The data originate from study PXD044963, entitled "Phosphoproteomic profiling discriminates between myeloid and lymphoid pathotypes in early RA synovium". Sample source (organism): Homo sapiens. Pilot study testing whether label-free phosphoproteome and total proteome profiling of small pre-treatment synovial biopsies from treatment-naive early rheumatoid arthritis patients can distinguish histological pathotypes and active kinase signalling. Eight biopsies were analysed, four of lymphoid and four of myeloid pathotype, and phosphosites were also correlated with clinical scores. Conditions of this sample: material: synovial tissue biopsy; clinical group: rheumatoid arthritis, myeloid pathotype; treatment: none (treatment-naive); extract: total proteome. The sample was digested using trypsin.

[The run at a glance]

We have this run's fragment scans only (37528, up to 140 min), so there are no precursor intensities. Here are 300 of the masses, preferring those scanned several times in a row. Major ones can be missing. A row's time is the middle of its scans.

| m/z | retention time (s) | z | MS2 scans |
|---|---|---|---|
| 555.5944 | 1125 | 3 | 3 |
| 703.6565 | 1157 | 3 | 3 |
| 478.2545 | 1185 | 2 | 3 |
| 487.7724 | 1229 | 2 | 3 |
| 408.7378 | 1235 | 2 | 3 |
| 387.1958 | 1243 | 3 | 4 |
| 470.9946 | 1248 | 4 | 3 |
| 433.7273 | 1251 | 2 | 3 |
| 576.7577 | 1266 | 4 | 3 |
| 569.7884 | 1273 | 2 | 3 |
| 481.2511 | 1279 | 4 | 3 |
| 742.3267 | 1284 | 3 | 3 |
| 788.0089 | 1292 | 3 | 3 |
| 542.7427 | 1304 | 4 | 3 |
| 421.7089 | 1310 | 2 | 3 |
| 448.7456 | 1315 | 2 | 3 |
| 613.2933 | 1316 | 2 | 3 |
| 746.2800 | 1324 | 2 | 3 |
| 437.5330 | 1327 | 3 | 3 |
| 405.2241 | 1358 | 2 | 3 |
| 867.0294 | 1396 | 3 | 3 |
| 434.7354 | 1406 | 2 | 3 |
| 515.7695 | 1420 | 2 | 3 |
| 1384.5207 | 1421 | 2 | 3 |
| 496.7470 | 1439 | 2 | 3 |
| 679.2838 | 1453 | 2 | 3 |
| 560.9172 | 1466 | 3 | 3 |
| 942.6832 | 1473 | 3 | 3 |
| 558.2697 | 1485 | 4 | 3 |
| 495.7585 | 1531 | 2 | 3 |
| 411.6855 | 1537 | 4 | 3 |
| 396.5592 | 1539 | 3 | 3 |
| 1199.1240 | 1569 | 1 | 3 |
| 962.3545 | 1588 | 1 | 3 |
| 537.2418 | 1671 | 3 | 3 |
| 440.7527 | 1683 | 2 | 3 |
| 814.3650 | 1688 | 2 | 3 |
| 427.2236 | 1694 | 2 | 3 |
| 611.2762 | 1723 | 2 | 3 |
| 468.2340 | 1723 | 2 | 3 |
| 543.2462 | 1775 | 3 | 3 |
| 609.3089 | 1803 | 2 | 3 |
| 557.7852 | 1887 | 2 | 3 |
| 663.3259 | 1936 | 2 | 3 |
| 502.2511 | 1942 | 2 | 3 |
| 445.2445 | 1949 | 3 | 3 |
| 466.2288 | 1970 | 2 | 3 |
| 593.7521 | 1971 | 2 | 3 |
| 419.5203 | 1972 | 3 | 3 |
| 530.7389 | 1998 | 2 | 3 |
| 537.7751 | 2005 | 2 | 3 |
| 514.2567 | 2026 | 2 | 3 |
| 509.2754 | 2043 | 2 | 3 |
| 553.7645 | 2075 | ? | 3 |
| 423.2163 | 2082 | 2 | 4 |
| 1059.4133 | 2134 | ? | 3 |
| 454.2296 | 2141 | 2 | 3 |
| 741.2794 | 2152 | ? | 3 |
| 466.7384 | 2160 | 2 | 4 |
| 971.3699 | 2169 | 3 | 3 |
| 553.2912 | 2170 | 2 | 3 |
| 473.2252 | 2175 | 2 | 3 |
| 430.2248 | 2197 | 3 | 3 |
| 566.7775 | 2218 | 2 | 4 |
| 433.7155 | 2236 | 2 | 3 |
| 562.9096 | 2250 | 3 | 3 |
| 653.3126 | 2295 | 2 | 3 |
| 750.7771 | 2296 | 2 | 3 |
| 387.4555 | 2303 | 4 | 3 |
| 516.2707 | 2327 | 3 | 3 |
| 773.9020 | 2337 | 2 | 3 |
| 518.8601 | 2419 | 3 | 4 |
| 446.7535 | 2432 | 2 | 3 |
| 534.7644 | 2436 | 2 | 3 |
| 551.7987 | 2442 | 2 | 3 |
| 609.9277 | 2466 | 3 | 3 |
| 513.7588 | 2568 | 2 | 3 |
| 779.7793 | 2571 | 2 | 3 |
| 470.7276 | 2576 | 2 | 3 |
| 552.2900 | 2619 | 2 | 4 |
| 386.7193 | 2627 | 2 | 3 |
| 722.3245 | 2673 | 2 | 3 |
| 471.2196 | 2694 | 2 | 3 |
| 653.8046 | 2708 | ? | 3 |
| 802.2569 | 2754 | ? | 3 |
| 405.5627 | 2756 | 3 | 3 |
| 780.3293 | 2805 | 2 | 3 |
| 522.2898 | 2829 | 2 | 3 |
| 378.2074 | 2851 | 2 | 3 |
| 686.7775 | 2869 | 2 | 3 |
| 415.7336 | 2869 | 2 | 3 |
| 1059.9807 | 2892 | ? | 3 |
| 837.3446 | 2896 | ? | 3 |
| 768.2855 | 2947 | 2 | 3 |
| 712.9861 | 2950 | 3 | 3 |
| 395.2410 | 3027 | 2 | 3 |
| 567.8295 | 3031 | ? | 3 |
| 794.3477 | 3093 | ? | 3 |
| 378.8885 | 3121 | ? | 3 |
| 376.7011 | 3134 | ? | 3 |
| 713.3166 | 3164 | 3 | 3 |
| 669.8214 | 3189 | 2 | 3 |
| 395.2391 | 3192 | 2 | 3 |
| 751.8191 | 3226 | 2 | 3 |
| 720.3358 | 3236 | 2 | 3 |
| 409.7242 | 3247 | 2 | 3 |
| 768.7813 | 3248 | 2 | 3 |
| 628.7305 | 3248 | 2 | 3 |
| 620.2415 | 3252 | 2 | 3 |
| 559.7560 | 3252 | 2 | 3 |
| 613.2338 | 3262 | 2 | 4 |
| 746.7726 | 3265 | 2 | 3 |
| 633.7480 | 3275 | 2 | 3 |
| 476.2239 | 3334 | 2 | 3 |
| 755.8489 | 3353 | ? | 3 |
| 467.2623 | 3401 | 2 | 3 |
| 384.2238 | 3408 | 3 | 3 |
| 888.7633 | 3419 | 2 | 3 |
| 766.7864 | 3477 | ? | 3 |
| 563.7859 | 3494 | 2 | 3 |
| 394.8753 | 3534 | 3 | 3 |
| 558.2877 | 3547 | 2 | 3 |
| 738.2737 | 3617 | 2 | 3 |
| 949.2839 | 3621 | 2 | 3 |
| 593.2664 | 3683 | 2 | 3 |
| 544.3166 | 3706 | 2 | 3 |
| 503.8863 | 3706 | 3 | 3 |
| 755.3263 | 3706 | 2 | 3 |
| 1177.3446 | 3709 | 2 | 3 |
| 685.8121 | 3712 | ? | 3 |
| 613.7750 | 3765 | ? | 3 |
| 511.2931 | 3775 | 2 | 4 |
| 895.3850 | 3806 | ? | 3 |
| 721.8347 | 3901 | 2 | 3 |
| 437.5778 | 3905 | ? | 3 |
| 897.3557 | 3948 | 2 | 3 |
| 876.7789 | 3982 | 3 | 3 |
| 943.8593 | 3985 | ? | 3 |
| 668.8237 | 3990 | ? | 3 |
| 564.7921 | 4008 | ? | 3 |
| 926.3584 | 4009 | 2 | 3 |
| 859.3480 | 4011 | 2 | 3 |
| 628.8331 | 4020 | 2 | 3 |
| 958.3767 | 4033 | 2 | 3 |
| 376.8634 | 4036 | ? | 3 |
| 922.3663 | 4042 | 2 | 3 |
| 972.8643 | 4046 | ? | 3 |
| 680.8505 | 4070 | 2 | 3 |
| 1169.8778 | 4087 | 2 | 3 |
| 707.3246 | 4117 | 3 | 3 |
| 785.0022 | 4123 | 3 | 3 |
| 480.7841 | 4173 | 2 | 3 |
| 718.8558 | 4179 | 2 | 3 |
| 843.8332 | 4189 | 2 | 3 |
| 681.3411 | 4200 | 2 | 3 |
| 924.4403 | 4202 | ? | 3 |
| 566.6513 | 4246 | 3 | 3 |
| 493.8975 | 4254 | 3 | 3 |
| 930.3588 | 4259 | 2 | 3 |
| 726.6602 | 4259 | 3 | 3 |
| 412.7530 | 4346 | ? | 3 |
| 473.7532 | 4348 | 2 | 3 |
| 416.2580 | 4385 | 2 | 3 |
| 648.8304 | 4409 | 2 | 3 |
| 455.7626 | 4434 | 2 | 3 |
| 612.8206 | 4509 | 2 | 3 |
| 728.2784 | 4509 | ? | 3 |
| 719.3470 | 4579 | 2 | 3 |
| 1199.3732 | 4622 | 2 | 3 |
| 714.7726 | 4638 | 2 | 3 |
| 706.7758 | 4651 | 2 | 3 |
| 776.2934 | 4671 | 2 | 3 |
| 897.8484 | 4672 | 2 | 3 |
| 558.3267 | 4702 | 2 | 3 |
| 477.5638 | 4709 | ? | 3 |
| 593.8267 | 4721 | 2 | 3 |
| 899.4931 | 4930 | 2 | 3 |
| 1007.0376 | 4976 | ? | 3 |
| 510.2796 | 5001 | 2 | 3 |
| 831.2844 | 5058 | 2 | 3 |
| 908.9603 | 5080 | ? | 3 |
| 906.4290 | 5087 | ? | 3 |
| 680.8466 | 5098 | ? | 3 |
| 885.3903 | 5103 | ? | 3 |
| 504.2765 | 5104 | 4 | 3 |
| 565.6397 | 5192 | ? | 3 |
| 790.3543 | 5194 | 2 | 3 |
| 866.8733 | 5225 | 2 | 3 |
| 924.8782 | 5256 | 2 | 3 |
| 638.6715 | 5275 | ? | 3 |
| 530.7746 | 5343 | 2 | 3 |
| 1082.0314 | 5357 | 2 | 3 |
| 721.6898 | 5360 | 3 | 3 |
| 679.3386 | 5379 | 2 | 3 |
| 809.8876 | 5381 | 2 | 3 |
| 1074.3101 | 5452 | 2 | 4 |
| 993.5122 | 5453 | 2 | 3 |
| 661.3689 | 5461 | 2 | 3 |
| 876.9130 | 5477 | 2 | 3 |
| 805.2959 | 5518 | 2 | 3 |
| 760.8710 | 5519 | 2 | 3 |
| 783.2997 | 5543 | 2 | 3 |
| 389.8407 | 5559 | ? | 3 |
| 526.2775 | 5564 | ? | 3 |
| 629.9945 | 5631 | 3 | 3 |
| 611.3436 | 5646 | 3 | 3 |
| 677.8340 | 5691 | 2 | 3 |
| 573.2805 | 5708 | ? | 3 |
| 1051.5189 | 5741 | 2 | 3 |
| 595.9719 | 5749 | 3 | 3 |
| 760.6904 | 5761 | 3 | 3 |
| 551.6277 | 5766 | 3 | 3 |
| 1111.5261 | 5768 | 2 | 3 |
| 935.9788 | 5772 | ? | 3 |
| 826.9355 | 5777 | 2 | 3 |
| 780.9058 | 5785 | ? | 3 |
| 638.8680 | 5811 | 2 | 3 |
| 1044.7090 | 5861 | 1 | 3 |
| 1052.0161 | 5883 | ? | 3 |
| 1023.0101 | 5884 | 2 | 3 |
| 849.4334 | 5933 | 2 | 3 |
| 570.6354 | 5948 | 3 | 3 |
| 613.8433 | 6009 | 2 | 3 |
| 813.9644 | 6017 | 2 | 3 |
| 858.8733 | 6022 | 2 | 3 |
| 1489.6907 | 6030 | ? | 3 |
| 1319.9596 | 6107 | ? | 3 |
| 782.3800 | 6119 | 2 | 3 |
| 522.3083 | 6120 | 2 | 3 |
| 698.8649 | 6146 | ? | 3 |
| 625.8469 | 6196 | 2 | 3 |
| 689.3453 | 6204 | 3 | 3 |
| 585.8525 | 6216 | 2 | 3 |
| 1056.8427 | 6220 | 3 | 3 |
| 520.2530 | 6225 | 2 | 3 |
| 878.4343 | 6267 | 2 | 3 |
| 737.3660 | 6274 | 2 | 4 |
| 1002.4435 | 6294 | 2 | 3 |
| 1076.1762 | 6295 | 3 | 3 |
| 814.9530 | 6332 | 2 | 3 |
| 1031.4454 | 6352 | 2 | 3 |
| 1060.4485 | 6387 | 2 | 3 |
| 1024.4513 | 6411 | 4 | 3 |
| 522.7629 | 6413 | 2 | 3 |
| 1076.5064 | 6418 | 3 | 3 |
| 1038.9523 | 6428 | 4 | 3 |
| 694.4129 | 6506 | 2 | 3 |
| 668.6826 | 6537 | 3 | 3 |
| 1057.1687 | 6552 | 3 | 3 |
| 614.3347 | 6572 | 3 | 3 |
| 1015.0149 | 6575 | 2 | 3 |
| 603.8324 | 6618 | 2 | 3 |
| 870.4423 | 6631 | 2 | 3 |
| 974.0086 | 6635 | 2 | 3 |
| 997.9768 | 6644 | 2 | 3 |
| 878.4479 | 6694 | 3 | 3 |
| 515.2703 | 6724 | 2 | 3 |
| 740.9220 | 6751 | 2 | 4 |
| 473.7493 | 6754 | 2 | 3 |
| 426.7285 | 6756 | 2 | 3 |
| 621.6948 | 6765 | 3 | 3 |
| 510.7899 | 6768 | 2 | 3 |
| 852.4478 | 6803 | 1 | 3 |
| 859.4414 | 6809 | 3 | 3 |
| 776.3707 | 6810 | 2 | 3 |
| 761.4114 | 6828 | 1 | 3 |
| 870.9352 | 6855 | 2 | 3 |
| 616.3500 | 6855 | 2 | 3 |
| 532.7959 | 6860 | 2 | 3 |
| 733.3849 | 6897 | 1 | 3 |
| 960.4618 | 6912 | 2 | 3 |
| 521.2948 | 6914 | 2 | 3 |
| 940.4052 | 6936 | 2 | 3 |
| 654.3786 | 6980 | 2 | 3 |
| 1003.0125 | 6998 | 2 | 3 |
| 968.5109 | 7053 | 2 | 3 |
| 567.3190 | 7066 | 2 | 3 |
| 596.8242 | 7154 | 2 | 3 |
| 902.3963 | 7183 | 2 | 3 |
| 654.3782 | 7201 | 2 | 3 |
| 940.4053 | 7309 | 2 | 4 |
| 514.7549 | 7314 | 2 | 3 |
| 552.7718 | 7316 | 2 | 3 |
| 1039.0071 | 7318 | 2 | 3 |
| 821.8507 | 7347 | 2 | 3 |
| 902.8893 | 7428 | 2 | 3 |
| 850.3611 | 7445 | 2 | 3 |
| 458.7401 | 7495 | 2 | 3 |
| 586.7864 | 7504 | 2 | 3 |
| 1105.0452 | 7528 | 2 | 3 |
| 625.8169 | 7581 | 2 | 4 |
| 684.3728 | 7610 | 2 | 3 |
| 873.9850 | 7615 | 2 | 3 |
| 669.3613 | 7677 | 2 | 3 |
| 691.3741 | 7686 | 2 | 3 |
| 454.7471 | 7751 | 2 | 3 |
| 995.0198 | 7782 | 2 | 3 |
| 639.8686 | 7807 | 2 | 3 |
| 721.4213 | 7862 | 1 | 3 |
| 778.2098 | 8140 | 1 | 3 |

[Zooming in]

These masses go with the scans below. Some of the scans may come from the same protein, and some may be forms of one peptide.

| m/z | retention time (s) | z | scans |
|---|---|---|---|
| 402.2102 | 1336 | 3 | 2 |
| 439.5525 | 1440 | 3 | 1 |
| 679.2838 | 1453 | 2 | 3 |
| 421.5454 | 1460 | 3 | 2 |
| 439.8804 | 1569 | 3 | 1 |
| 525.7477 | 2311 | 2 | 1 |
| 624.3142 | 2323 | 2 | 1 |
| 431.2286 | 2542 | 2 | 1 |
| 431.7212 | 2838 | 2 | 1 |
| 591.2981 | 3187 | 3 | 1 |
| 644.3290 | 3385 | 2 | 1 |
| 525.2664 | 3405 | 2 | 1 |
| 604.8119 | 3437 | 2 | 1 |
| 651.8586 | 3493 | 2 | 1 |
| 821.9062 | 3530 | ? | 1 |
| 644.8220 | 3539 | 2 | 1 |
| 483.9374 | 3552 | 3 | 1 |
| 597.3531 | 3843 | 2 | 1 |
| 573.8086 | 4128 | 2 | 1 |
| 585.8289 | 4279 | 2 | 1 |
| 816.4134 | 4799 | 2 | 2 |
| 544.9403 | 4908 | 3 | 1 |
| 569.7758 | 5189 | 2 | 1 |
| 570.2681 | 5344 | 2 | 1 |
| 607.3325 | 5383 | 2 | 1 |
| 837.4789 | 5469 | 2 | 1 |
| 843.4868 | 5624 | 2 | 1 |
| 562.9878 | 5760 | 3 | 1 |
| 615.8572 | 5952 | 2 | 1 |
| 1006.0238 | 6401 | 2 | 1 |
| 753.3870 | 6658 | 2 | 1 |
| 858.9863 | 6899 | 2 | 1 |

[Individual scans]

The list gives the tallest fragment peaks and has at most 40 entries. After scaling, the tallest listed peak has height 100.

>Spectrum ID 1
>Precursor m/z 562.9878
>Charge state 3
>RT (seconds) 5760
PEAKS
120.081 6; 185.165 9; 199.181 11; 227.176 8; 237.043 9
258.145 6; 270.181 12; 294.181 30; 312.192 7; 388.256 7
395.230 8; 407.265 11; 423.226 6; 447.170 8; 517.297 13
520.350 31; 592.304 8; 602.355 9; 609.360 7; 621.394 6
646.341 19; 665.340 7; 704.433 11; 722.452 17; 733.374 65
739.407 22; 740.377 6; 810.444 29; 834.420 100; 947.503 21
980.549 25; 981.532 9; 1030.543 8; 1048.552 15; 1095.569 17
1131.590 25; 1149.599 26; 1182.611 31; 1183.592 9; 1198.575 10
Putative IDs:
1) LLTPITTLTSEQ(deam)IQK: 0.95
Protein: Collagen alpha-3(VI) chain (COL6A3, P12111)
Ions assigned: y7 = 834.420, y6 = 733.374, b5-H2O = 520.350, internal LTP-H2O = 294.181, y10 = 1149.599, y10-H2O = 1131.590, y8 = 947.503, y5 = 646.341, y9 = 1048.552, y4 = 517.297, a2 = 199.181, b4-H2O = 407.265, b2 = 227.176, y9-H2O = 1030.543, internal TSEQ(deam) = 447.170, y3 = 388.256, internal LTP = 312.192, b6-H2O = 621.394, y2-NH3 = 258.145

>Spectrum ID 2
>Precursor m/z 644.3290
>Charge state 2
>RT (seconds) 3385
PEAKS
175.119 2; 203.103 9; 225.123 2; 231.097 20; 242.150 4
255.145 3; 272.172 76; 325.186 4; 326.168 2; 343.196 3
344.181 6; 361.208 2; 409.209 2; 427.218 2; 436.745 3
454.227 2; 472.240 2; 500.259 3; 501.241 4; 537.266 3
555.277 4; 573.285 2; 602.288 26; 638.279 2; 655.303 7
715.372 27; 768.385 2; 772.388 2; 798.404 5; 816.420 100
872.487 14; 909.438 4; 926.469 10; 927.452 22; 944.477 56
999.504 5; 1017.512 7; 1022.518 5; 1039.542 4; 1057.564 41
Putative IDs:
1) TELQTITNDPR: 0.99
Protein: Collagen alpha-3(VI) chain (COL6A3, P12111)
Ions assigned: y7 = 816.420, y2 = 272.172, y8 = 944.477, y9 = 1057.564, y6 = 715.372, y5 = 602.288, y8-NH3 = 927.452, b2 = 231.097, y8-H2O = 926.469, a2 = 203.103, b3 = 344.181, y7-H2O = 798.404, b5-H2O = 555.277, internal LQ = 242.150, internal LQT-H2O = 325.186, y4 = 501.241, internal LQT = 343.196, y2-NH3 = 255.145, y1 = 175.119, b5 = 573.285, b4 = 472.240, b3-H2O = 326.168, b4-H2O = 454.227

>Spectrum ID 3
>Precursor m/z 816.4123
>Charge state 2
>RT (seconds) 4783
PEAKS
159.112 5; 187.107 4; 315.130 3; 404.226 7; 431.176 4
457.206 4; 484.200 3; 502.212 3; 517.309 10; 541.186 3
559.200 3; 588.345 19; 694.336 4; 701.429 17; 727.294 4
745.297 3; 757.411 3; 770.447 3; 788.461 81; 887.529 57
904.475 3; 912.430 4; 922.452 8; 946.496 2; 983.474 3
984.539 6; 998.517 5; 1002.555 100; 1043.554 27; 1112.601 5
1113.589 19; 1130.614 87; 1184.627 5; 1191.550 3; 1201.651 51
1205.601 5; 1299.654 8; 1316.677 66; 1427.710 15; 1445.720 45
Putative IDs:
1) SVEDAQDVSLALTQR: 0.99
Protein: Collagen alpha-3(VI) chain (COL6A3, P12111)
Ions assigned: y9 = 1002.555, y10 = 1130.614, y7 = 788.461, y12 = 1316.677, y8 = 887.529, y11 = 1201.651, y13 = 1445.720, y5 = 588.345, y10-NH3 = 1113.589, y6 = 701.429, y13-H2O = 1427.710, y4 = 517.309, y12-NH3 = 1299.654, y3 = 404.226, y9-H2O = 984.539, y11-NH3 = 1184.627, y10-H2O = 1112.601, a2 = 159.112, b7-H2O = 727.294, b4 = 431.176, b2 = 187.107, b7 = 745.297, b5 = 502.212, y7-H2O = 770.447, b5-H2O = 484.200, internal DAQ = 315.130

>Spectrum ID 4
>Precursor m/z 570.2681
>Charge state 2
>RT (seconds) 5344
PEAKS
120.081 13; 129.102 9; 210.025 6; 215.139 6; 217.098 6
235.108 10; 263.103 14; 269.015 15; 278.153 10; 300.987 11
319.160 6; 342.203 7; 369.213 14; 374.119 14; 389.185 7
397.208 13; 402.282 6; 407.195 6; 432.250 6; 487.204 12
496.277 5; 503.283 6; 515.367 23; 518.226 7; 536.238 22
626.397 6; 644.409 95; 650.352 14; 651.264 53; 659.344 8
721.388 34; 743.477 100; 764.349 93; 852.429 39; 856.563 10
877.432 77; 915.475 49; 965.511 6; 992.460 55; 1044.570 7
Putative IDs:
1) FDILDQ(deam)EMK: 0.99
Protein: Spectrin beta chain, erythrocytic (SPTB, P11277)
Ions assigned: y6 = 764.349, y7 = 877.432, y8 = 992.460, y5 = 651.264, y4 = 536.238, b2 = 263.103, internal DQ(deam)E = 374.119, imm(F) = 120.081, internal LDQ(deam)E = 487.204, y2 = 278.153, a2 = 235.108, y1-H2O = 129.102, y4-H2O = 518.226, y3-H2O = 389.185, internal DIL = 342.203, y3 = 407.195

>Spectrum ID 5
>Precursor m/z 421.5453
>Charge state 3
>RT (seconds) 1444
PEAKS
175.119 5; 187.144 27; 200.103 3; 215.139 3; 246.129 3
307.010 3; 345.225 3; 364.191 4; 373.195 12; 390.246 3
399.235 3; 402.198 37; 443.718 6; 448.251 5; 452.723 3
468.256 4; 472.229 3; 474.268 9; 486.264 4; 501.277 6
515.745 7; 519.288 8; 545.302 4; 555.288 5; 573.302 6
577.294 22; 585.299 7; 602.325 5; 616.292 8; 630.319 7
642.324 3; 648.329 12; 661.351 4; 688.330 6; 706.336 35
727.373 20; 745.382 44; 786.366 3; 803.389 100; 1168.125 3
Putative IDs:
1) TLSGTPEESK(cm)R: 0.55
2) other: 0.45
Protein: a variant or close relative of Collagen alpha-3(VI) chain (COL6A3, P12111), if the peptide is right
Ions assigned: y6 = 803.389, y6 2+ = 402.198, y5 = 706.336, a2 = 187.144, y4 = 577.294, y9-H2O 2+ = 515.745, y7-H2O 2+ = 443.718, y5-H2O = 688.330, y1 = 175.119, y3 = 448.251, y6-NH3 = 786.366, y7 2+ = 452.723, y8-H2O 2+ = 472.229, b2 = 215.139

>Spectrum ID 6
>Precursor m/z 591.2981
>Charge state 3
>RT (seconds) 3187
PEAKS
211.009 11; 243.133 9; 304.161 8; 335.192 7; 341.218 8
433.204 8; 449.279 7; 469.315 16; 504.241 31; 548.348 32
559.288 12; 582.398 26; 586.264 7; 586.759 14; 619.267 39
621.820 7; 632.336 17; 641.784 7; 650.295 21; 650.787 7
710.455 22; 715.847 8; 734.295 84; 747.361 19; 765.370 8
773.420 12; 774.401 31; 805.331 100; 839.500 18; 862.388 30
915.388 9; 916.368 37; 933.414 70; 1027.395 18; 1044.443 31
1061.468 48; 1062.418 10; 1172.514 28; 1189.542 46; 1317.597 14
Putative IDs:
1) KIQVLQQ(deam)QADDAEER: 0.95
Protein: Isoform 2 of Tropomyosin alpha-3 chain (TPM3, P06753-2) (or a close relative)
Ions assigned: y7 = 805.331, y6 = 734.295, y5 = 619.267, y8-NH3 = 916.368, y4 = 504.241, b5 = 582.398, b6 = 710.455, b7 = 839.500, b4 = 469.315, y8-H2O = 915.388, y3 = 433.204, y2 = 304.161, internal IQV = 341.218

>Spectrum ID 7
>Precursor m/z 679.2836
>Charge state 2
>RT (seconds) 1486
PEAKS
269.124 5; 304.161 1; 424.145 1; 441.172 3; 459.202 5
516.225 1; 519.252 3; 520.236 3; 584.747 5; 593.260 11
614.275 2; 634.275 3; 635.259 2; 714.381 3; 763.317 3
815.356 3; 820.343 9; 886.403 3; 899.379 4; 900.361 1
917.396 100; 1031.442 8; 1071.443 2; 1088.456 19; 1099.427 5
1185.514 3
Putative IDs:
1) GDPGNPGQ(deam)DSQER: 0.50
2) GDPGNPGQDSQ(deam)ER: 0.50
Same sequence; the site is what is uncertain.
Protein: Collagen alpha-3(VI) chain (COL6A3, P12111)
Ions assigned (top candidate): y8 = 917.396, y10 = 1088.456, y11 2+ = 593.260, y7 = 820.343, y9 = 1031.442, y8 2+ = 459.202, y11-NH3 2+ = 584.747, internal PGN = 269.124, y8-H2O = 899.379, b5 = 441.172, y6 = 763.317, y11 = 1185.514, y5 = 634.275, y4 = 519.252, y10-NH3 = 1071.443, y8-NH3 = 900.361, y9 2+ = 516.225, y2 = 304.161, b5-NH3 = 424.145

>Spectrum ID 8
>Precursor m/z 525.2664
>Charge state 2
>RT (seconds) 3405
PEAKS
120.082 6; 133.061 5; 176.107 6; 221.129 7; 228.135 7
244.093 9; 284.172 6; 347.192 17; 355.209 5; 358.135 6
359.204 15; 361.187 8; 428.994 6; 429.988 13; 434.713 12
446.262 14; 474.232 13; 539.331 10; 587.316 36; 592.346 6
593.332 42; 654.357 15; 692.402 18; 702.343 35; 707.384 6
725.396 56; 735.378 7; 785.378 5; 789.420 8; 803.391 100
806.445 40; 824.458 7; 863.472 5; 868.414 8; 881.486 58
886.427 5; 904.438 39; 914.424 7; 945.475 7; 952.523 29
Putative IDs:
1) DQNVFVAQ(deam)K: 0.98
Protein: Collagen alpha-3(VI) chain (COL6A3, P12111)
Ions assigned: y5 = 593.332, y7 = 806.445, y6 = 692.402, y3 = 347.192, y4 = 446.262, b2 = 244.093, internal NVF = 361.187, y7-NH3 = 789.420, imm(F) = 120.082, b3 = 358.135

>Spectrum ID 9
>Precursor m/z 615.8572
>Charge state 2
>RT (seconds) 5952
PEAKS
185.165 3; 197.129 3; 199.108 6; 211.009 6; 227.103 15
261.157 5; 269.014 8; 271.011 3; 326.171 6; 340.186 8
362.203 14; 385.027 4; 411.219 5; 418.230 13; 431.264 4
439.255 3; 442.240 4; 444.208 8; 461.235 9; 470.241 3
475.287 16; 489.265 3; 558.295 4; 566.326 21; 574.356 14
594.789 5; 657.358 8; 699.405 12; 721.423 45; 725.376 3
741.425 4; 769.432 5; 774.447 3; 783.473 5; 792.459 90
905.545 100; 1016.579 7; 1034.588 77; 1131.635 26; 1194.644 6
Putative IDs:
1) VPQ(deam)IAFVITGGK: 0.99
Protein: Collagen alpha-3(VI) chain (COL6A3, P12111)
Ions assigned: y9 = 905.545, y8 = 792.459, y10 = 1034.588, y7 = 721.423, y11 = 1131.635, y11 2+ = 566.326, y5 = 475.287, internal PQ(deam) = 227.103, y4 = 362.203, y6 = 574.356, internal PQ(deam)I = 340.186, b6 = 657.358, y10-H2O = 1016.579, b3 = 326.171, internal PQ(deam)-CO = 199.108, y3 = 261.157, internal PQ(deam)IAF = 558.295, internal IAFV = 431.264, b4 = 439.255, b2 = 197.129, y8-H2O = 774.447

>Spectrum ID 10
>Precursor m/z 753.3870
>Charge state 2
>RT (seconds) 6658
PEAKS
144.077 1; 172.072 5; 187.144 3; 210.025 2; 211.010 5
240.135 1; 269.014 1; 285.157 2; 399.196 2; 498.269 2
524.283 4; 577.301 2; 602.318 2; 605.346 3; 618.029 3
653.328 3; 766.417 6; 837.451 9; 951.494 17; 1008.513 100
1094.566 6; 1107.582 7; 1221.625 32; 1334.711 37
Putative IDs:
1) (carb)-QINVGNALEYVSR: 0.85
2) other: 0.15
Protein: Collagen alpha-3(VI) chain (COL6A3, P12111)
Ions assigned: y9 = 1008.513, y12 = 1334.711, y11 = 1221.625, y8 = 951.494, y7 = 837.451, y10 = 1107.582, y6 = 766.417, b1 = 172.072, y4 = 524.283, y5 = 653.328, b2 = 285.157, b4 = 498.269, b3 = 399.196, a1 = 144.077

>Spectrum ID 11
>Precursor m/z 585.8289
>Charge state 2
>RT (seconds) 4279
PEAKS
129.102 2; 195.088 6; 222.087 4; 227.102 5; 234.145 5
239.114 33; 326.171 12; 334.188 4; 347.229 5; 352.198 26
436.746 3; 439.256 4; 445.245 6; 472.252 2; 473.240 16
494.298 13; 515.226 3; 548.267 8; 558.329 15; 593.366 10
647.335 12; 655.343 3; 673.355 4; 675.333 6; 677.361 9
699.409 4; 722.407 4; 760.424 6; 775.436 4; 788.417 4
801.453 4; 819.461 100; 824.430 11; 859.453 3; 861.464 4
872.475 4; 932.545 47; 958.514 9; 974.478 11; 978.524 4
Putative IDs:
1) THLPEVFLSK: 0.99
Protein: Vitamin D-binding protein (GC, P02774)
Ions assigned: y7 = 819.461, y8 = 932.545, b2 = 239.114, b3 = 352.198, internal PEVF = 473.240, y4 = 494.298, internal PEV = 326.171, b7 = 824.430, y5 = 593.366, b6 = 677.361, y3 = 347.229, internal PE = 227.102, y2 = 234.145, internal PEVFLS = 673.355, y6 = 722.407, y7-H2O = 801.453, b3-H2O = 334.188, internal LPEV = 439.256, y1-H2O = 129.102

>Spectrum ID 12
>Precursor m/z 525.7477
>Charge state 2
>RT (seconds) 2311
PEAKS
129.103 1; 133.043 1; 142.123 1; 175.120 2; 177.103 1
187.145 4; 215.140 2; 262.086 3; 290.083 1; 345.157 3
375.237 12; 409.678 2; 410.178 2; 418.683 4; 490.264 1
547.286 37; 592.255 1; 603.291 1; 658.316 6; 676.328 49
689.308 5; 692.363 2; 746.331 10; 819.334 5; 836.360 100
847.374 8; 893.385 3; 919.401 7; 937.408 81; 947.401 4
Putative IDs:
1) ITC(cam)Q(deam)GDSLR: 0.99
Protein: Immunoglobulin lambda variable 3-19 (IGLV3-19, P01714)
Ions assigned: y7 = 836.360, y8 = 937.408, y6 = 676.328, y5 = 547.286, y3 = 375.237, y8-H2O = 919.401, y6-H2O = 658.316, y7-NH3 = 819.334, a2 = 187.145, y7 2+ = 418.683, internal TC(cam) = 262.086, y1 = 175.120, b2 = 215.140, y7-H2O 2+ = 409.678, y4 = 490.264, internal C(cam)Q(deam) = 290.083, imm(C(cam)) = 133.043

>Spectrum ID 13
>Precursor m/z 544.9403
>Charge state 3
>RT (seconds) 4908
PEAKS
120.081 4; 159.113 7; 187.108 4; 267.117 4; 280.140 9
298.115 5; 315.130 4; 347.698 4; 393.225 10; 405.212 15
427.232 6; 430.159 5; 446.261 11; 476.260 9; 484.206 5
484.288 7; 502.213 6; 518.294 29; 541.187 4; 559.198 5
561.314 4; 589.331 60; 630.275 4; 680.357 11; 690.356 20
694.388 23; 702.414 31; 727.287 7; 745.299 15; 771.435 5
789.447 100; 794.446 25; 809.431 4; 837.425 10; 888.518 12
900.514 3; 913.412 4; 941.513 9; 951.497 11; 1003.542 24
Compared with scan 3, the neutral mass is about 0.99 Da heavier. The peaks in common include scan 3's b2, b5 and b7. Moved by the same mass: that scan's y3 to 405.212, y4 to 518.294, y5 to 589.331, y6 to 702.414, y7 to 789.447.
Putative IDs:
1) SVEDAQDVSLALTQ(deam)R: 0.95
Protein: Collagen alpha-3(VI) chain (COL6A3, P12111)
Ions assigned: y7 = 789.447, y5 = 589.331, y6 = 702.414, y4 = 518.294, y9 = 1003.542, y3 = 405.212, b7 = 745.299, y8 = 888.518, b7-H2O = 727.287, a2 = 159.113, b5 = 502.213, y7-H2O = 771.435, internal DAQD = 430.159, b5-H2O = 484.206, b6 = 630.275, b2 = 187.108, internal DAQ = 315.130

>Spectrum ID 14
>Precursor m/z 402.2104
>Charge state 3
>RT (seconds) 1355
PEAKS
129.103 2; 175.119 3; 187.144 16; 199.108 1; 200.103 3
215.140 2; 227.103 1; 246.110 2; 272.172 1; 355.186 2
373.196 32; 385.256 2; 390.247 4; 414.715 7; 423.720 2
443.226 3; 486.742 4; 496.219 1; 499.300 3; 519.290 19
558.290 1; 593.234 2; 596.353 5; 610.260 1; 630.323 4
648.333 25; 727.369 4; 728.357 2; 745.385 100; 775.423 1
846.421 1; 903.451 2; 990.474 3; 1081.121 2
Putative IDs:
1) TLSGTPEESKR: 0.99
Protein: a variant or close relative of Collagen alpha-3(VI) chain (COL6A3, P12111)
Ions assigned: y6 = 745.385, y6 2+ = 373.196, y5 = 648.333, y4 = 519.290, a2 = 187.144, y7-H2O 2+ = 414.715, y3 = 390.247, y6-H2O = 727.369, y9-H2O 2+ = 486.742, y5-H2O = 630.323, y8-H2O 2+ = 443.226, y1 = 175.119, b2 = 215.140, y6-NH3 = 728.357, y8 = 903.451, internal SGT = 246.110, y7 2+ = 423.720, internal PE = 227.103, internal TP = 199.108

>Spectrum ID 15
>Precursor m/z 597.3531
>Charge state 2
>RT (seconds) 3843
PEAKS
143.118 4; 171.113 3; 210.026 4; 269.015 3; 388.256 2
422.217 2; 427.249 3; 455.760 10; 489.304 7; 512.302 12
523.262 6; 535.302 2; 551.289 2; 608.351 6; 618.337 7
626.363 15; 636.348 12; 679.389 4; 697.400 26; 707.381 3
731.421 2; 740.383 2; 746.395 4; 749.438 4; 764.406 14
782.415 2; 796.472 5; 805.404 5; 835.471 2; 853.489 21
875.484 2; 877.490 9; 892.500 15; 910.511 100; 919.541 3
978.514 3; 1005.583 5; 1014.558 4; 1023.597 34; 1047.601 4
Putative IDs:
1) GLLGGVAHTLQK: 0.99
Protein: Perilipin-1 (PLIN1, O60240)
Ions assigned: y9 = 910.511, y10 = 1023.597, y6 = 697.400, y8 = 853.489, y9-H2O = 892.500, y5 = 626.363, y10 2+ = 512.302, y9 2+ = 455.760, y4 = 489.304, y5-H2O = 608.351, y7 = 796.472, y10-H2O = 1005.583, a2 = 143.118, b11 = 1047.601, y6-H2O = 679.389, y8 2+ = 427.249, b2 = 171.113, b10 = 919.541, y3 = 388.256

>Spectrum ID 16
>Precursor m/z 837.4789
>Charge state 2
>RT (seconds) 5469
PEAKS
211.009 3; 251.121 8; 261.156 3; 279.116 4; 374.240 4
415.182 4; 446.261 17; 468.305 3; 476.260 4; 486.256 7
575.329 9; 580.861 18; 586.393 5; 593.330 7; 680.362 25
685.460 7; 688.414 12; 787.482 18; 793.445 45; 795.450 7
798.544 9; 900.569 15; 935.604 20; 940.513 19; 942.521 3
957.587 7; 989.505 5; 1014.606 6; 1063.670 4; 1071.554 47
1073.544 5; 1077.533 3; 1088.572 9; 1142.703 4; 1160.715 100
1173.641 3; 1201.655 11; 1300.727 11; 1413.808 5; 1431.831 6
Putative IDs:
1) IEDGVPQHLVLVLGGK: 0.99
Protein: Collagen alpha-3(VI) chain (COL6A3, P12111)
Ions assigned: y11 = 1160.715, b10-NH3 = 1071.554, y9 = 935.604, y11 2+ = 580.861, internal PQHLVL = 688.414, b11 = 1201.655, b12 = 1300.727, b10 = 1088.572, internal PQHLV = 575.329, y8 = 798.544, y7 = 685.460, b9-H2O 2+ = 486.256, y14 = 1431.831, b13 = 1413.808, b9 = 989.505, y6 = 586.393, b4 = 415.182, y4 = 374.240, y10 = 1063.670, internal PQHL = 476.260, y9 2+ = 468.305, y3 = 261.156

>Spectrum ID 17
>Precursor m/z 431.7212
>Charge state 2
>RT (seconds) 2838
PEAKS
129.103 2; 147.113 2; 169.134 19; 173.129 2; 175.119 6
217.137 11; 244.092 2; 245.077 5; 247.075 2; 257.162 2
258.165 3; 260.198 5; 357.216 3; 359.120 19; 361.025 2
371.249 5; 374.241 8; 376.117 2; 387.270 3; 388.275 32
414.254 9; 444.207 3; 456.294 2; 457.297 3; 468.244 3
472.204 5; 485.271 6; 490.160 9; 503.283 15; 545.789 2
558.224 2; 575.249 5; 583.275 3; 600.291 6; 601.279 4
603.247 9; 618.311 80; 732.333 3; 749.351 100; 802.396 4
Putative IDs:
1) LMDQ(deam)NLK: 0.98
Protein: Isoform 2 of Tropomyosin alpha-3 chain (TPM3, P06753-2) (or a close relative)
Ions assigned: y6 = 749.351, y5 = 618.311, internal DQ(deam)N = 359.120, y4 = 503.283, a2 = 217.137, b5 = 603.247, internal MDQ(deam)N = 490.160, y3 = 374.241, y4-H2O = 485.271, a5 = 575.249, y2 = 260.198, internal DQ(deam)NL = 472.204, internal DQ(deam) = 245.077, y5-NH3 = 601.279, y3-NH3 = 357.216, internal MDQ(deam) = 376.117, internal MD = 247.075, y1-H2O = 129.103, y1 = 147.113, internal Q(deam)N = 244.092

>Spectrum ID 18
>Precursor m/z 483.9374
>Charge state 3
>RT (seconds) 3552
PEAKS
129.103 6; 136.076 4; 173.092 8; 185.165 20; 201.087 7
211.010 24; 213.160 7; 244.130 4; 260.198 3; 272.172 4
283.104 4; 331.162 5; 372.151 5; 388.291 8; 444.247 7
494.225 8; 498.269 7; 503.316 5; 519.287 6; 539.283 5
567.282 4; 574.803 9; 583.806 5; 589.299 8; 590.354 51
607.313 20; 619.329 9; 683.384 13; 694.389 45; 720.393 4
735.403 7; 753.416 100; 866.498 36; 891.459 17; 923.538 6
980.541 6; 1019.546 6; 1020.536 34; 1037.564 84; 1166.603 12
Putative IDs:
1) LVAEGNLYSDKIK: 0.99
Protein: Spectrin beta chain, erythrocytic (SPTB, P11277)
Ions assigned: y6 = 753.416, y9 = 1037.564, y5 = 590.354, y7 = 866.498, y9-NH3 = 1020.536, a2 = 185.165, y10 = 1166.603, y11 2+ = 619.329, y10-H2O 2+ = 574.803, internal YSDK = 494.225, internal AE-CO = 173.092, y3 = 388.291, y6-H2O = 735.403, internal SDKI = 444.247, internal AE = 201.087, b2 = 213.160, y9 2+ = 519.287, y1-H2O = 129.103, y9-H2O = 1019.546, y8 = 980.541, y4 = 503.316, internal AEGN = 372.151, internal SDK = 331.162, y10 2+ = 583.806, imm(Y) = 136.076, internal DK = 244.130, b6-NH3 = 567.282, y2 = 260.198

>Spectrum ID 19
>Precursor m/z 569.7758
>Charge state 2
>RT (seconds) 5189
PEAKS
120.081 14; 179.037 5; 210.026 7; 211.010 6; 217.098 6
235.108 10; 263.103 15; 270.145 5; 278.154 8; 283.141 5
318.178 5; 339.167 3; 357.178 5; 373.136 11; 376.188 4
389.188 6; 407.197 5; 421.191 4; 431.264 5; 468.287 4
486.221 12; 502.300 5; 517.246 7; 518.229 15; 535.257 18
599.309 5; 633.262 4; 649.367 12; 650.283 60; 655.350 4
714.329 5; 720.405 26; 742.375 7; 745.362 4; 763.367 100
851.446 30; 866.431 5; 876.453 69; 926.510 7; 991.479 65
Relative to scan 4, this peptide measures about 0.98 Da lighter. The peaks in common include that scan's b2, y2 and y3. Shifted by that mass: that scan's y4 to 535.257, y5 to 650.283, y6 to 763.367, y7 to 876.453, y8 to 991.479.
Putative IDs:
1) FDILDQEMK: 0.99
Protein: Spectrin beta chain, erythrocytic (SPTB, P11277)
Ions assigned: y6 = 763.367, y7 = 876.453, y8 = 991.479, y5 = 650.283, y4 = 535.257, b2 = 263.103, y4-NH3 = 518.229, imm(F) = 120.081, internal LDQE = 486.221, internal DQE = 373.136, a2 = 235.108, y2 = 278.154, y4-H2O = 517.246, y3-H2O = 389.188, internal LDQ = 357.178, y3 = 407.197, y6-H2O = 745.362, b3 = 376.188, y5-NH3 = 633.262
Probable second peptide in the scan: SSIMAFAIGNK, charge 2, m/z 569.80; its peaks: y3 = 318.178, y4 = 431.264, y5 = 502.300, y6 = 649.367, y7 = 720.405, y8 = 851.446

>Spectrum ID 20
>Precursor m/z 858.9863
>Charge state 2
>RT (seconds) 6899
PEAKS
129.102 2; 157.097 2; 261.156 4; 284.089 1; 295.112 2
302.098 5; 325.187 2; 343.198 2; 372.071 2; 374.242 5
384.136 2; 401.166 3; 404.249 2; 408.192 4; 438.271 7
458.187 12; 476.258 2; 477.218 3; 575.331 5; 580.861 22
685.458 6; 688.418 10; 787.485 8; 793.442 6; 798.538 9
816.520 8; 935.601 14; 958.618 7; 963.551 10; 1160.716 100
Against scan 16, the neutral mass is about 43.01 Da heavier. The peaks in common include scan 16's y3, y4, y7, y8, y9, y11 and y11 2+. Shifted by that mass: that scan's b4 to 458.187.
Putative IDs:
1) (carb)-IEDGVPQHLVLVLGGK: 0.90
Protein: Collagen alpha-3(VI) chain (COL6A3, P12111)
Ions assigned: y11 = 1160.716, y11 2+ = 580.861, y9 = 935.601, b4 = 458.187, internal PQHLVL = 688.418, y8 = 798.538, y7 = 685.458, internal PQHLV = 575.331, y4 = 374.242, internal EDG = 302.098, y3 = 261.156, b3 = 401.166, internal PQHL = 476.258, internal VPQ = 325.187, b1 = 157.097, a1 = 129.102, internal EDG-H2O = 284.089

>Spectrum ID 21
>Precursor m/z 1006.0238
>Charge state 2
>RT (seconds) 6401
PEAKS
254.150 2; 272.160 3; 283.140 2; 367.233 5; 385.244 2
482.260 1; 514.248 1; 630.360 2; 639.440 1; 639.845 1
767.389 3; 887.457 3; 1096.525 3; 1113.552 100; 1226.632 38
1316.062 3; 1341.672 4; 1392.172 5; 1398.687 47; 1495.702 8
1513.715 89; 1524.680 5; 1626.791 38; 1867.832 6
Putative IDs:
1) GLTLLDGDLPEQEN(deam)VLQR: 0.75
2) GLTLLDGDLPEQENVLQ(deam)R: 0.15
3) GLTLLDGDLPEQ(deam)ENVLQR: 0.05
Same sequence; the site is what is uncertain.
Protein: Perilipin-1 (PLIN1, O60240)
Ions assigned (top candidate): y9 = 1113.552, y13 = 1513.715, y12 = 1398.687, y10 = 1226.632, y14 = 1626.791, y13-H2O = 1495.702, b4-H2O = 367.233, y11 = 1341.672, y7 = 887.457, b8-H2O = 767.389, b3 = 272.160, y9-NH3 = 1096.525, b3-H2O = 254.150, b4 = 385.244, y5 = 630.360

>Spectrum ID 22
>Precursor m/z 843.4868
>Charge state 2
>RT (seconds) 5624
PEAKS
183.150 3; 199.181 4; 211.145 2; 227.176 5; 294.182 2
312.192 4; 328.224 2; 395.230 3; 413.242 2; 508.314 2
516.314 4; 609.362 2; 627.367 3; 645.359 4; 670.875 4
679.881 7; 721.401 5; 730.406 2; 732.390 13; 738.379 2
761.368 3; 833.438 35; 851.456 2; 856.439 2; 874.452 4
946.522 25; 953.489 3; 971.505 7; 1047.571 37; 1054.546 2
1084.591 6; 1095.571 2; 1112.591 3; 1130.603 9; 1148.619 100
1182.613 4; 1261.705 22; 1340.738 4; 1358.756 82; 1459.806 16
Relative to scan 1, this peptide measures about 0.98 Da lighter. The peaks in common include scan 1's b2. Moved by the same mass: scan 1's y4 to 516.314, y5 to 645.359, y6 to 732.390, y7 to 833.438, y8 to 946.522.
Putative IDs:
1) LLTPITTLTSEQIQK: 0.99
Protein: Collagen alpha-3(VI) chain (COL6A3, P12111)
Ions assigned: y10 = 1148.619, y12 = 1358.756, y9 = 1047.571, y7 = 833.438, y8 = 946.522, y11 = 1261.705, y13 = 1459.806, y6 = 732.390, y10-H2O = 1130.603, y12 2+ = 679.881, b2 = 227.176, y13-H2O 2+ = 721.401, y5 = 645.359, y12-H2O = 1340.738, y4 = 516.314, a2 = 199.181, internal LTP = 312.192, y12-H2O 2+ = 670.875, internal PI-CO = 183.150, internal TPIT = 413.242, b3 = 328.224, internal LTP-H2O = 294.182, y13 2+ = 730.406, internal PI = 211.145

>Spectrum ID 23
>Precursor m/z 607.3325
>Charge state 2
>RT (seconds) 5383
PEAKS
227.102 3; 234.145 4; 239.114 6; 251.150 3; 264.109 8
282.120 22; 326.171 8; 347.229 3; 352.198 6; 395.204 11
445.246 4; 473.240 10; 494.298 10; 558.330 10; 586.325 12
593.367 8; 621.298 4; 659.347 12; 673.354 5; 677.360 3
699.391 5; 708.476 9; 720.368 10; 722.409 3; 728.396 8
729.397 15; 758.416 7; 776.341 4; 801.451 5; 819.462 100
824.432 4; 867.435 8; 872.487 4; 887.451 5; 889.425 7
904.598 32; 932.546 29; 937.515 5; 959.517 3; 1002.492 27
Compared with scan 11, the neutral mass is about 43.01 Da heavier. Shared peaks include that scan's y2, y3, y4, y5, y6, y7 and y8. Shifted by that mass: scan 11's b2 to 282.120, b3 to 395.204, b6 to 720.368, b7 to 867.435.
Putative IDs:
1) (carb)-THLPEVFLSK: 0.85
2) other: 0.15
Protein: Vitamin D-binding protein (GC, P02774)
Ions assigned: y7 = 819.462, y8 = 932.546, b2 = 282.120, internal PEVFL = 586.325, b3 = 395.204, internal PEVF = 473.240, y4 = 494.298, b6 = 720.368, b7 = 867.435, b2-H2O = 264.109, y5 = 593.367, internal PEV = 326.171, internal PEVFLS = 673.354, y7-H2O = 801.451, y2 = 234.145, b5 = 621.298, y3 = 347.229, y6 = 722.409, internal HL = 251.150, internal PE = 227.102

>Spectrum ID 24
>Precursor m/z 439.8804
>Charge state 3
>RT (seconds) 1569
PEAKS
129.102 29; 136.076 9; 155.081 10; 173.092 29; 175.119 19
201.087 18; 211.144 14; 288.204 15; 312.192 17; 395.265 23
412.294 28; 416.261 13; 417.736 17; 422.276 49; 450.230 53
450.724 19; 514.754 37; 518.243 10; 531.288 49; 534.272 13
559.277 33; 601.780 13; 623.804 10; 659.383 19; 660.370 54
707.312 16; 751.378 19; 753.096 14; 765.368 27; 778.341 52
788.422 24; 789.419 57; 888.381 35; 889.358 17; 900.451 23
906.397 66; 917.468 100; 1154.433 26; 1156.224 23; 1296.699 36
Putative IDs:
1) AEAEQ(deam)EKDQLR: 0.95
Protein: Optineurin (OPTN, Q96CV9)
Ions assigned: y7 = 917.468, y7-H2O 2+ = 450.230, y4 = 531.288, y8-H2O 2+ = 514.754, y9 2+ = 559.277, a2 = 173.092, y6 = 788.422, y5 = 659.383, y1 = 175.119, y7-NH3 2+ = 450.724, b2 = 201.087, y2 = 288.204, y3 = 416.261, y10 2+ = 623.804

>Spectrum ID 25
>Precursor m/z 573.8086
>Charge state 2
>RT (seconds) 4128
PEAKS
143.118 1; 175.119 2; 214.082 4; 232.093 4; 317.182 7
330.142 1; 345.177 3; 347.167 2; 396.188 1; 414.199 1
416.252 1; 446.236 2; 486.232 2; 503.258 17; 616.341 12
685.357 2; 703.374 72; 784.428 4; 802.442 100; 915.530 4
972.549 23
Putative IDs:
1) SSGIVSLGVGDR: 0.99
Protein: Collagen alpha-3(VI) chain (COL6A3, P12111)
Ions assigned: y8 = 802.442, y7 = 703.374, y10 = 972.549, y5 = 503.258, y6 = 616.341, a4 = 317.182, b3-H2O = 214.082, y8-H2O = 784.428, y9 = 915.530, b3 = 232.093, b4 = 345.177, y3 = 347.167, y1 = 175.119, y4 = 446.236, y7-H2O = 685.357, y5-NH3 = 486.232, y3-NH3 = 330.142

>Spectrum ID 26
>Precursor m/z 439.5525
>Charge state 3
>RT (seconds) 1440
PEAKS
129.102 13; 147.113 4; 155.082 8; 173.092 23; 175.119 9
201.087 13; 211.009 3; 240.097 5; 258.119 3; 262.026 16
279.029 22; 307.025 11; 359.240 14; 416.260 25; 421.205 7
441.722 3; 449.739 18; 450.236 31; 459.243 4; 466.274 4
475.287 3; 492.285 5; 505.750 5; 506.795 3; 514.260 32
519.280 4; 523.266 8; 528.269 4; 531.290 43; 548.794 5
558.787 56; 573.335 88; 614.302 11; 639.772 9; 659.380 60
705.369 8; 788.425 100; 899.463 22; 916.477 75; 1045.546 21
Relative to scan 24, this peptide measures about 0.98 Da lighter. Recurring here: scan 24's b2, y1, y3, y4, y5 and y6. Shifted by that mass, divided by the ion's charge: scan 24's y7 to 916.477, y9 2+ to 558.787.
Putative IDs:
1) AEAEQEKDQLR: 0.99
Protein: Optineurin (OPTN, Q96CV9)
Ions assigned: y6 = 788.425, y7 = 916.477, y5 = 659.380, y9 2+ = 558.787, y4 = 531.290, y4-NH3 = 514.260, y7-NH3 2+ = 450.236, y3 = 416.260, a2 = 173.092, y7-NH3 = 899.463, y8 = 1045.546, y7-H2O 2+ = 449.739, b2 = 201.087, y10-H2O 2+ = 614.302, y1 = 175.119, y8 2+ = 523.266

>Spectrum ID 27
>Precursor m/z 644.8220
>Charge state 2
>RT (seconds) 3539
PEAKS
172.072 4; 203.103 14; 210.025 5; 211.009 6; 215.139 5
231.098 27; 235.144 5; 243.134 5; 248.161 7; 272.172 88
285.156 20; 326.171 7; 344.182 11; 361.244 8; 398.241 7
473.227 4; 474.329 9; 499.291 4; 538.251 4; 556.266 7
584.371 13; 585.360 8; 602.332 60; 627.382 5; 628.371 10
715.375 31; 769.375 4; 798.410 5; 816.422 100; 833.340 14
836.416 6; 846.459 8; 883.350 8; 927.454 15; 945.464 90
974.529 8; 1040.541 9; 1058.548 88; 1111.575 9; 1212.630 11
Relative to scan 2, the neutral mass is about 0.99 Da heavier. Shared peaks include scan 2's b2, b3, y2, y6 and y7. Moved by the same mass: scan 2's b4 to 473.227, y8 to 945.464, y9 to 1058.548.
Putative IDs:
1) TELQ(deam)TITNDPR: 0.99
Protein: Collagen alpha-3(VI) chain (COL6A3, P12111)
Ions assigned: y7 = 816.422, y8 = 945.464, y9 = 1058.548, y2 = 272.172, y6 = 715.375, b2 = 231.098, y8-H2O = 927.454, a2 = 203.103, b3 = 344.182, y9-H2O = 1040.541, b3-H2O = 326.171, b5-H2O = 556.266, internal EL = 243.134, y7-H2O = 798.410, internal TI = 215.139, b4 = 473.227

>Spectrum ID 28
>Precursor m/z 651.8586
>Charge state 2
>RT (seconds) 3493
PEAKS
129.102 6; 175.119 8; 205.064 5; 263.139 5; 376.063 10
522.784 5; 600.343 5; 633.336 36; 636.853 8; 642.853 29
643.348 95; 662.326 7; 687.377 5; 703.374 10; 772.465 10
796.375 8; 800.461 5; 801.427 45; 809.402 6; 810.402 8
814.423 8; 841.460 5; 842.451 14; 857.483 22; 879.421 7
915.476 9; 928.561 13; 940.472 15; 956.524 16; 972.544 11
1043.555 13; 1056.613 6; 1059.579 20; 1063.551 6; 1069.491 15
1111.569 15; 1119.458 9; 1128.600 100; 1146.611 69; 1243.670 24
Against scan 25, this peptide measures about 156.10 Da heavier. Recurring here: scan 25's y1, y7 and y10.
Putative IDs:
1) RSSGIVSLGVGDR: 0.99
Protein: Collagen alpha-3(VI) chain (COL6A3, P12111)
Ions assigned: b12 = 1128.600, prec-NH3 2+ = 643.348, y12 = 1146.611, prec-H2O 2+ = 642.853, b9 = 857.483, y11 = 1059.579, b12-NH3 = 1111.569, y10 = 972.544, y7 = 703.374, a8 = 772.465, y1 = 175.119, b7 = 687.377, b8 = 800.461, b6 = 600.343

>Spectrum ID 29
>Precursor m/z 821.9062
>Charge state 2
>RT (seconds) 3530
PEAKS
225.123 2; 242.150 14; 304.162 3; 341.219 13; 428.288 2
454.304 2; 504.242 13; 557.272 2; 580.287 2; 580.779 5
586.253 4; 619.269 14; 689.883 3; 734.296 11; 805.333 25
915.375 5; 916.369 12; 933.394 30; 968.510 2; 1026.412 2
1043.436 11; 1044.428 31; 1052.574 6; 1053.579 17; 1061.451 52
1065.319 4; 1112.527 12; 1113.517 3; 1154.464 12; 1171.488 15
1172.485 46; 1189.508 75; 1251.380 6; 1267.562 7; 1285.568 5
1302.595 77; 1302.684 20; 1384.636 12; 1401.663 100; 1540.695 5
Against scan 6, this peptide measures about 129.07 Da lighter. Recurring here: scan 6's y2, y4, y5, y6 and y7.
Putative IDs:
1) IQVLQQQADDAEER: 0.99
Protein: Isoform 2 of Tropomyosin alpha-3 chain (TPM3, P06753-2) (or a close relative)
Ions assigned: y12 = 1401.663, y11 = 1302.595, y10 = 1189.508, y9 = 1061.451, y10-NH3 = 1172.485, y9-NH3 = 1044.428, y8 = 933.394, y7 = 805.333, b2 = 242.150, y5 = 619.269, b3 = 341.219, y4 = 504.242, y12-NH3 = 1384.636, y8-NH3 = 916.369, y9-H2O = 1043.436, y6 = 734.296, y11-NH3 = 1285.568, y8-H2O = 915.375, y10-H2O 2+ = 586.253, y2 = 304.162, b4 = 454.304, b2-NH3 = 225.123

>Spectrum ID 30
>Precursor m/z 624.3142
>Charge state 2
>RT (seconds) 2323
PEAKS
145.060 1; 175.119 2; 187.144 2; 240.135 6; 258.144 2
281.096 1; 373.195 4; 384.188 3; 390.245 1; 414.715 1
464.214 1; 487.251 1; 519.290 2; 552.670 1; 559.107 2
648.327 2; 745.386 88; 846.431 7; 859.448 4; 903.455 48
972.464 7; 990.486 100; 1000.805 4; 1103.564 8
Compared with scan 14, this peptide measures about 43.00 Da heavier. Recurring here: scan 14's y1, y3, y4, y5, y6, y6 2+ and y8. Shifted by that mass: scan 14's b2 to 258.144.
Putative IDs:
1) (carb)-TLSGTPEESKR: 0.90
Protein: a variant or close relative of Collagen alpha-3(VI) chain (COL6A3, P12111)
Ions assigned: y9 = 990.486, y6 = 745.386, y8 = 903.455, y10 = 1103.564, y9-H2O = 972.464, y7 = 846.431, b2-H2O = 240.135, y6 2+ = 373.195, b4-H2O = 384.188, y5 = 648.327, b2 = 258.144, y4 = 519.290, y1 = 175.119, y7-H2O 2+ = 414.715, b1 = 145.060, y3 = 390.245

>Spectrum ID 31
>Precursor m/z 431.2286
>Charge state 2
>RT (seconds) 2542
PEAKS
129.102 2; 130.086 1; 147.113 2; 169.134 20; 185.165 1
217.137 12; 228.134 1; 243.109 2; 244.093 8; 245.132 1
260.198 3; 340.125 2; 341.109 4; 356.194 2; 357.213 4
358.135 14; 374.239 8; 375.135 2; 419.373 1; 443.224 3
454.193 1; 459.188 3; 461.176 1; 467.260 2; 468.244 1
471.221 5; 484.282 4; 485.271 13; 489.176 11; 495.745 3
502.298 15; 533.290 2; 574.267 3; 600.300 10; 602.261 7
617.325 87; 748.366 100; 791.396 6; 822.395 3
Against scan 17, this peptide measures about 0.99 Da lighter. The peaks in common include that scan's y1, y2 and y3. Shifted by that mass: scan 17's b5 to 602.261, y4 to 502.298, y5 to 617.325, y6 to 748.366.
Putative IDs:
1) LMDQNLK: 0.99
Protein: Isoform 2 of Tropomyosin alpha-3 chain (TPM3, P06753-2) (or a close relative)
Ions assigned: y6 = 748.366, y5 = 617.325, y4 = 502.298, internal DQN = 358.135, y4-NH3 = 485.271, a2 = 217.137, internal MDQN = 489.176, y5-NH3 = 600.300, y3 = 374.239, internal DQ = 244.093, b5 = 602.261, internal DQNL = 471.221, y3-NH3 = 357.213, y2 = 260.198, a5 = 574.267, internal QN = 243.109, internal MDQ = 375.135, y1 = 147.113, y1-H2O = 129.102, internal QNL = 356.194, internal NL = 228.134, b2 = 245.132, y1-NH3 = 130.086

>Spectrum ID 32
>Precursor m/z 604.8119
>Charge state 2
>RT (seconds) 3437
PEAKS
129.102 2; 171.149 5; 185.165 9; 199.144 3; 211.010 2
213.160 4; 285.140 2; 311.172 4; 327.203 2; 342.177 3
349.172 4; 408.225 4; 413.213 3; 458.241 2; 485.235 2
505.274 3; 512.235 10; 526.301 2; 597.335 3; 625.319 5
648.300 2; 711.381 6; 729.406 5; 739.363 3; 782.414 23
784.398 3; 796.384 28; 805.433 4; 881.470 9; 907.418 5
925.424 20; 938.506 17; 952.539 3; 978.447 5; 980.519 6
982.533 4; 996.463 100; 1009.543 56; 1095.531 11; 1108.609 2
Compared with scan 18, this peptide measures about 241.18 Da lighter. Recurring here: that scan's b2. Moved by the same mass: scan 18's y5 to 349.172 (y3 here), y6 to 512.235 (y4 here), y7 to 625.319 (y5 here), y8 to 739.363 (y6 here), y9 to 796.384 (y7 here).
Putative IDs:
1) LVAEGNLYSDK: 0.99
Protein: Spectrin beta chain, erythrocytic (SPTB, P11277)
Ions assigned: y9 = 996.463, y7 = 796.384, y8 = 925.424, y10 = 1095.531, y4 = 512.235, a2 = 185.165, y8-H2O = 907.418, y9-H2O = 978.447, y5 = 625.319, b2 = 213.160, y3 = 349.172, y6 = 739.363, y1-H2O = 129.102

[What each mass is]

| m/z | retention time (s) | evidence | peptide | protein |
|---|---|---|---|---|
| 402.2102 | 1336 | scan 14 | TLSGTPEESKR | a variant or close relative of COL6A3 |
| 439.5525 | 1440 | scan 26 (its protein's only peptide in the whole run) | AEAEQEKDQLR | OPTN (rests on one peptide) |
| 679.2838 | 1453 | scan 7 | GDPGNPGQ(deam)DSQER (site uncertain) | COL6A3 |
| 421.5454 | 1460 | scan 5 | TLSGTPEESK(cm)R (uncertain) | a variant or close relative of COL6A3, if the peptide is right |
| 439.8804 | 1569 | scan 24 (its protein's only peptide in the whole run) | AEAEQ(deam)EKDQLR | OPTN (rests on one peptide) |
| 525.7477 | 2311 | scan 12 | ITC(cam)Q(deam)GDSLR | IGLV3-19 |
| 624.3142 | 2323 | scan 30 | (carb)-TLSGTPEESKR | a variant or close relative of COL6A3 |
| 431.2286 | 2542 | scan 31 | LMDQNLK | TPM3 (or a close relative) |
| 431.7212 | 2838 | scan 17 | LMDQ(deam)NLK | TPM3 (or a close relative) |
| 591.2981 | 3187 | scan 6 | KIQVLQQ(deam)QADDAEER | TPM3 (or a close relative) |
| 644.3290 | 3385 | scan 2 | TELQTITNDPR | COL6A3 |
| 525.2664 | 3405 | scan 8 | DQNVFVAQ(deam)K | COL6A3 |
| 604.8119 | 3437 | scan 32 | LVAEGNLYSDK | SPTB |
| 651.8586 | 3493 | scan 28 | RSSGIVSLGVGDR | COL6A3 |
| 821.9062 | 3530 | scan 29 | IQVLQQQADDAEER | TPM3 (or a close relative) |
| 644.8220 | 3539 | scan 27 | TELQ(deam)TITNDPR | COL6A3 |
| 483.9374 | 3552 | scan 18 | LVAEGNLYSDKIK | SPTB |
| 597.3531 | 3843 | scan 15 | GLLGGVAHTLQK | PLIN1 |
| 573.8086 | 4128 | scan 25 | SSGIVSLGVGDR | COL6A3 |
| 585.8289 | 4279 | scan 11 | THLPEVFLSK | GC |
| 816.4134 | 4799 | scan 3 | SVEDAQDVSLALTQR | COL6A3 |
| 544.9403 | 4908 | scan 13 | SVEDAQDVSLALTQ(deam)R | COL6A3 |
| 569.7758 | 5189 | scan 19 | FDILDQEMK | SPTB |
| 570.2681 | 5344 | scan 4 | FDILDQ(deam)EMK | SPTB |
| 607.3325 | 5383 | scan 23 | (carb)-THLPEVFLSK | GC |
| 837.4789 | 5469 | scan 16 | IEDGVPQHLVLVLGGK | COL6A3 |
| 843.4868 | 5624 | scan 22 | LLTPITTLTSEQIQK | COL6A3 |
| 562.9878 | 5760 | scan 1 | LLTPITTLTSEQ(deam)IQK | COL6A3 |
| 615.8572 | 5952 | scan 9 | VPQ(deam)IAFVITGGK | COL6A3 |
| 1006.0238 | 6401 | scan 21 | GLTLLDGDLPEQEN(deam)VLQR (site uncertain) | PLIN1 |
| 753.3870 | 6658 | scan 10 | (carb)-QINVGNALEYVSR | COL6A3 |
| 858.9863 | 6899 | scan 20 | (carb)-IEDGVPQHLVLVLGGK | COL6A3 |

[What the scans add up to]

- Scans 1, 2, 3, 7, 8, 9, 10, 13, 14, 16, 20, 22, 25, 27, 28 and 30: 11 peptides of Collagen alpha-3(VI) chain (COL6A3, P12111) or of its close relatives. Scan 5 may belong here too.
- Scans 4, 18, 19 and 32: 3 peptides of Spectrin beta chain, erythrocytic (SPTB, P11277). These scans cover residues 890-898 and 1234-1246 of its 2137 residues.
- Scans 6, 17, 29 and 31: 3 peptides of Isoform 2 of Tropomyosin alpha-3 chain (TPM3, P06753-2). These scans cover residues 13-27 and 163-169 of its 248 residues. Each could also come from a close relative.
- Scans 15 and 21: 2 peptides of Perilipin-1 (PLIN1, O60240). These scans cover residues 6-23 and 330-341 of its 522 residues.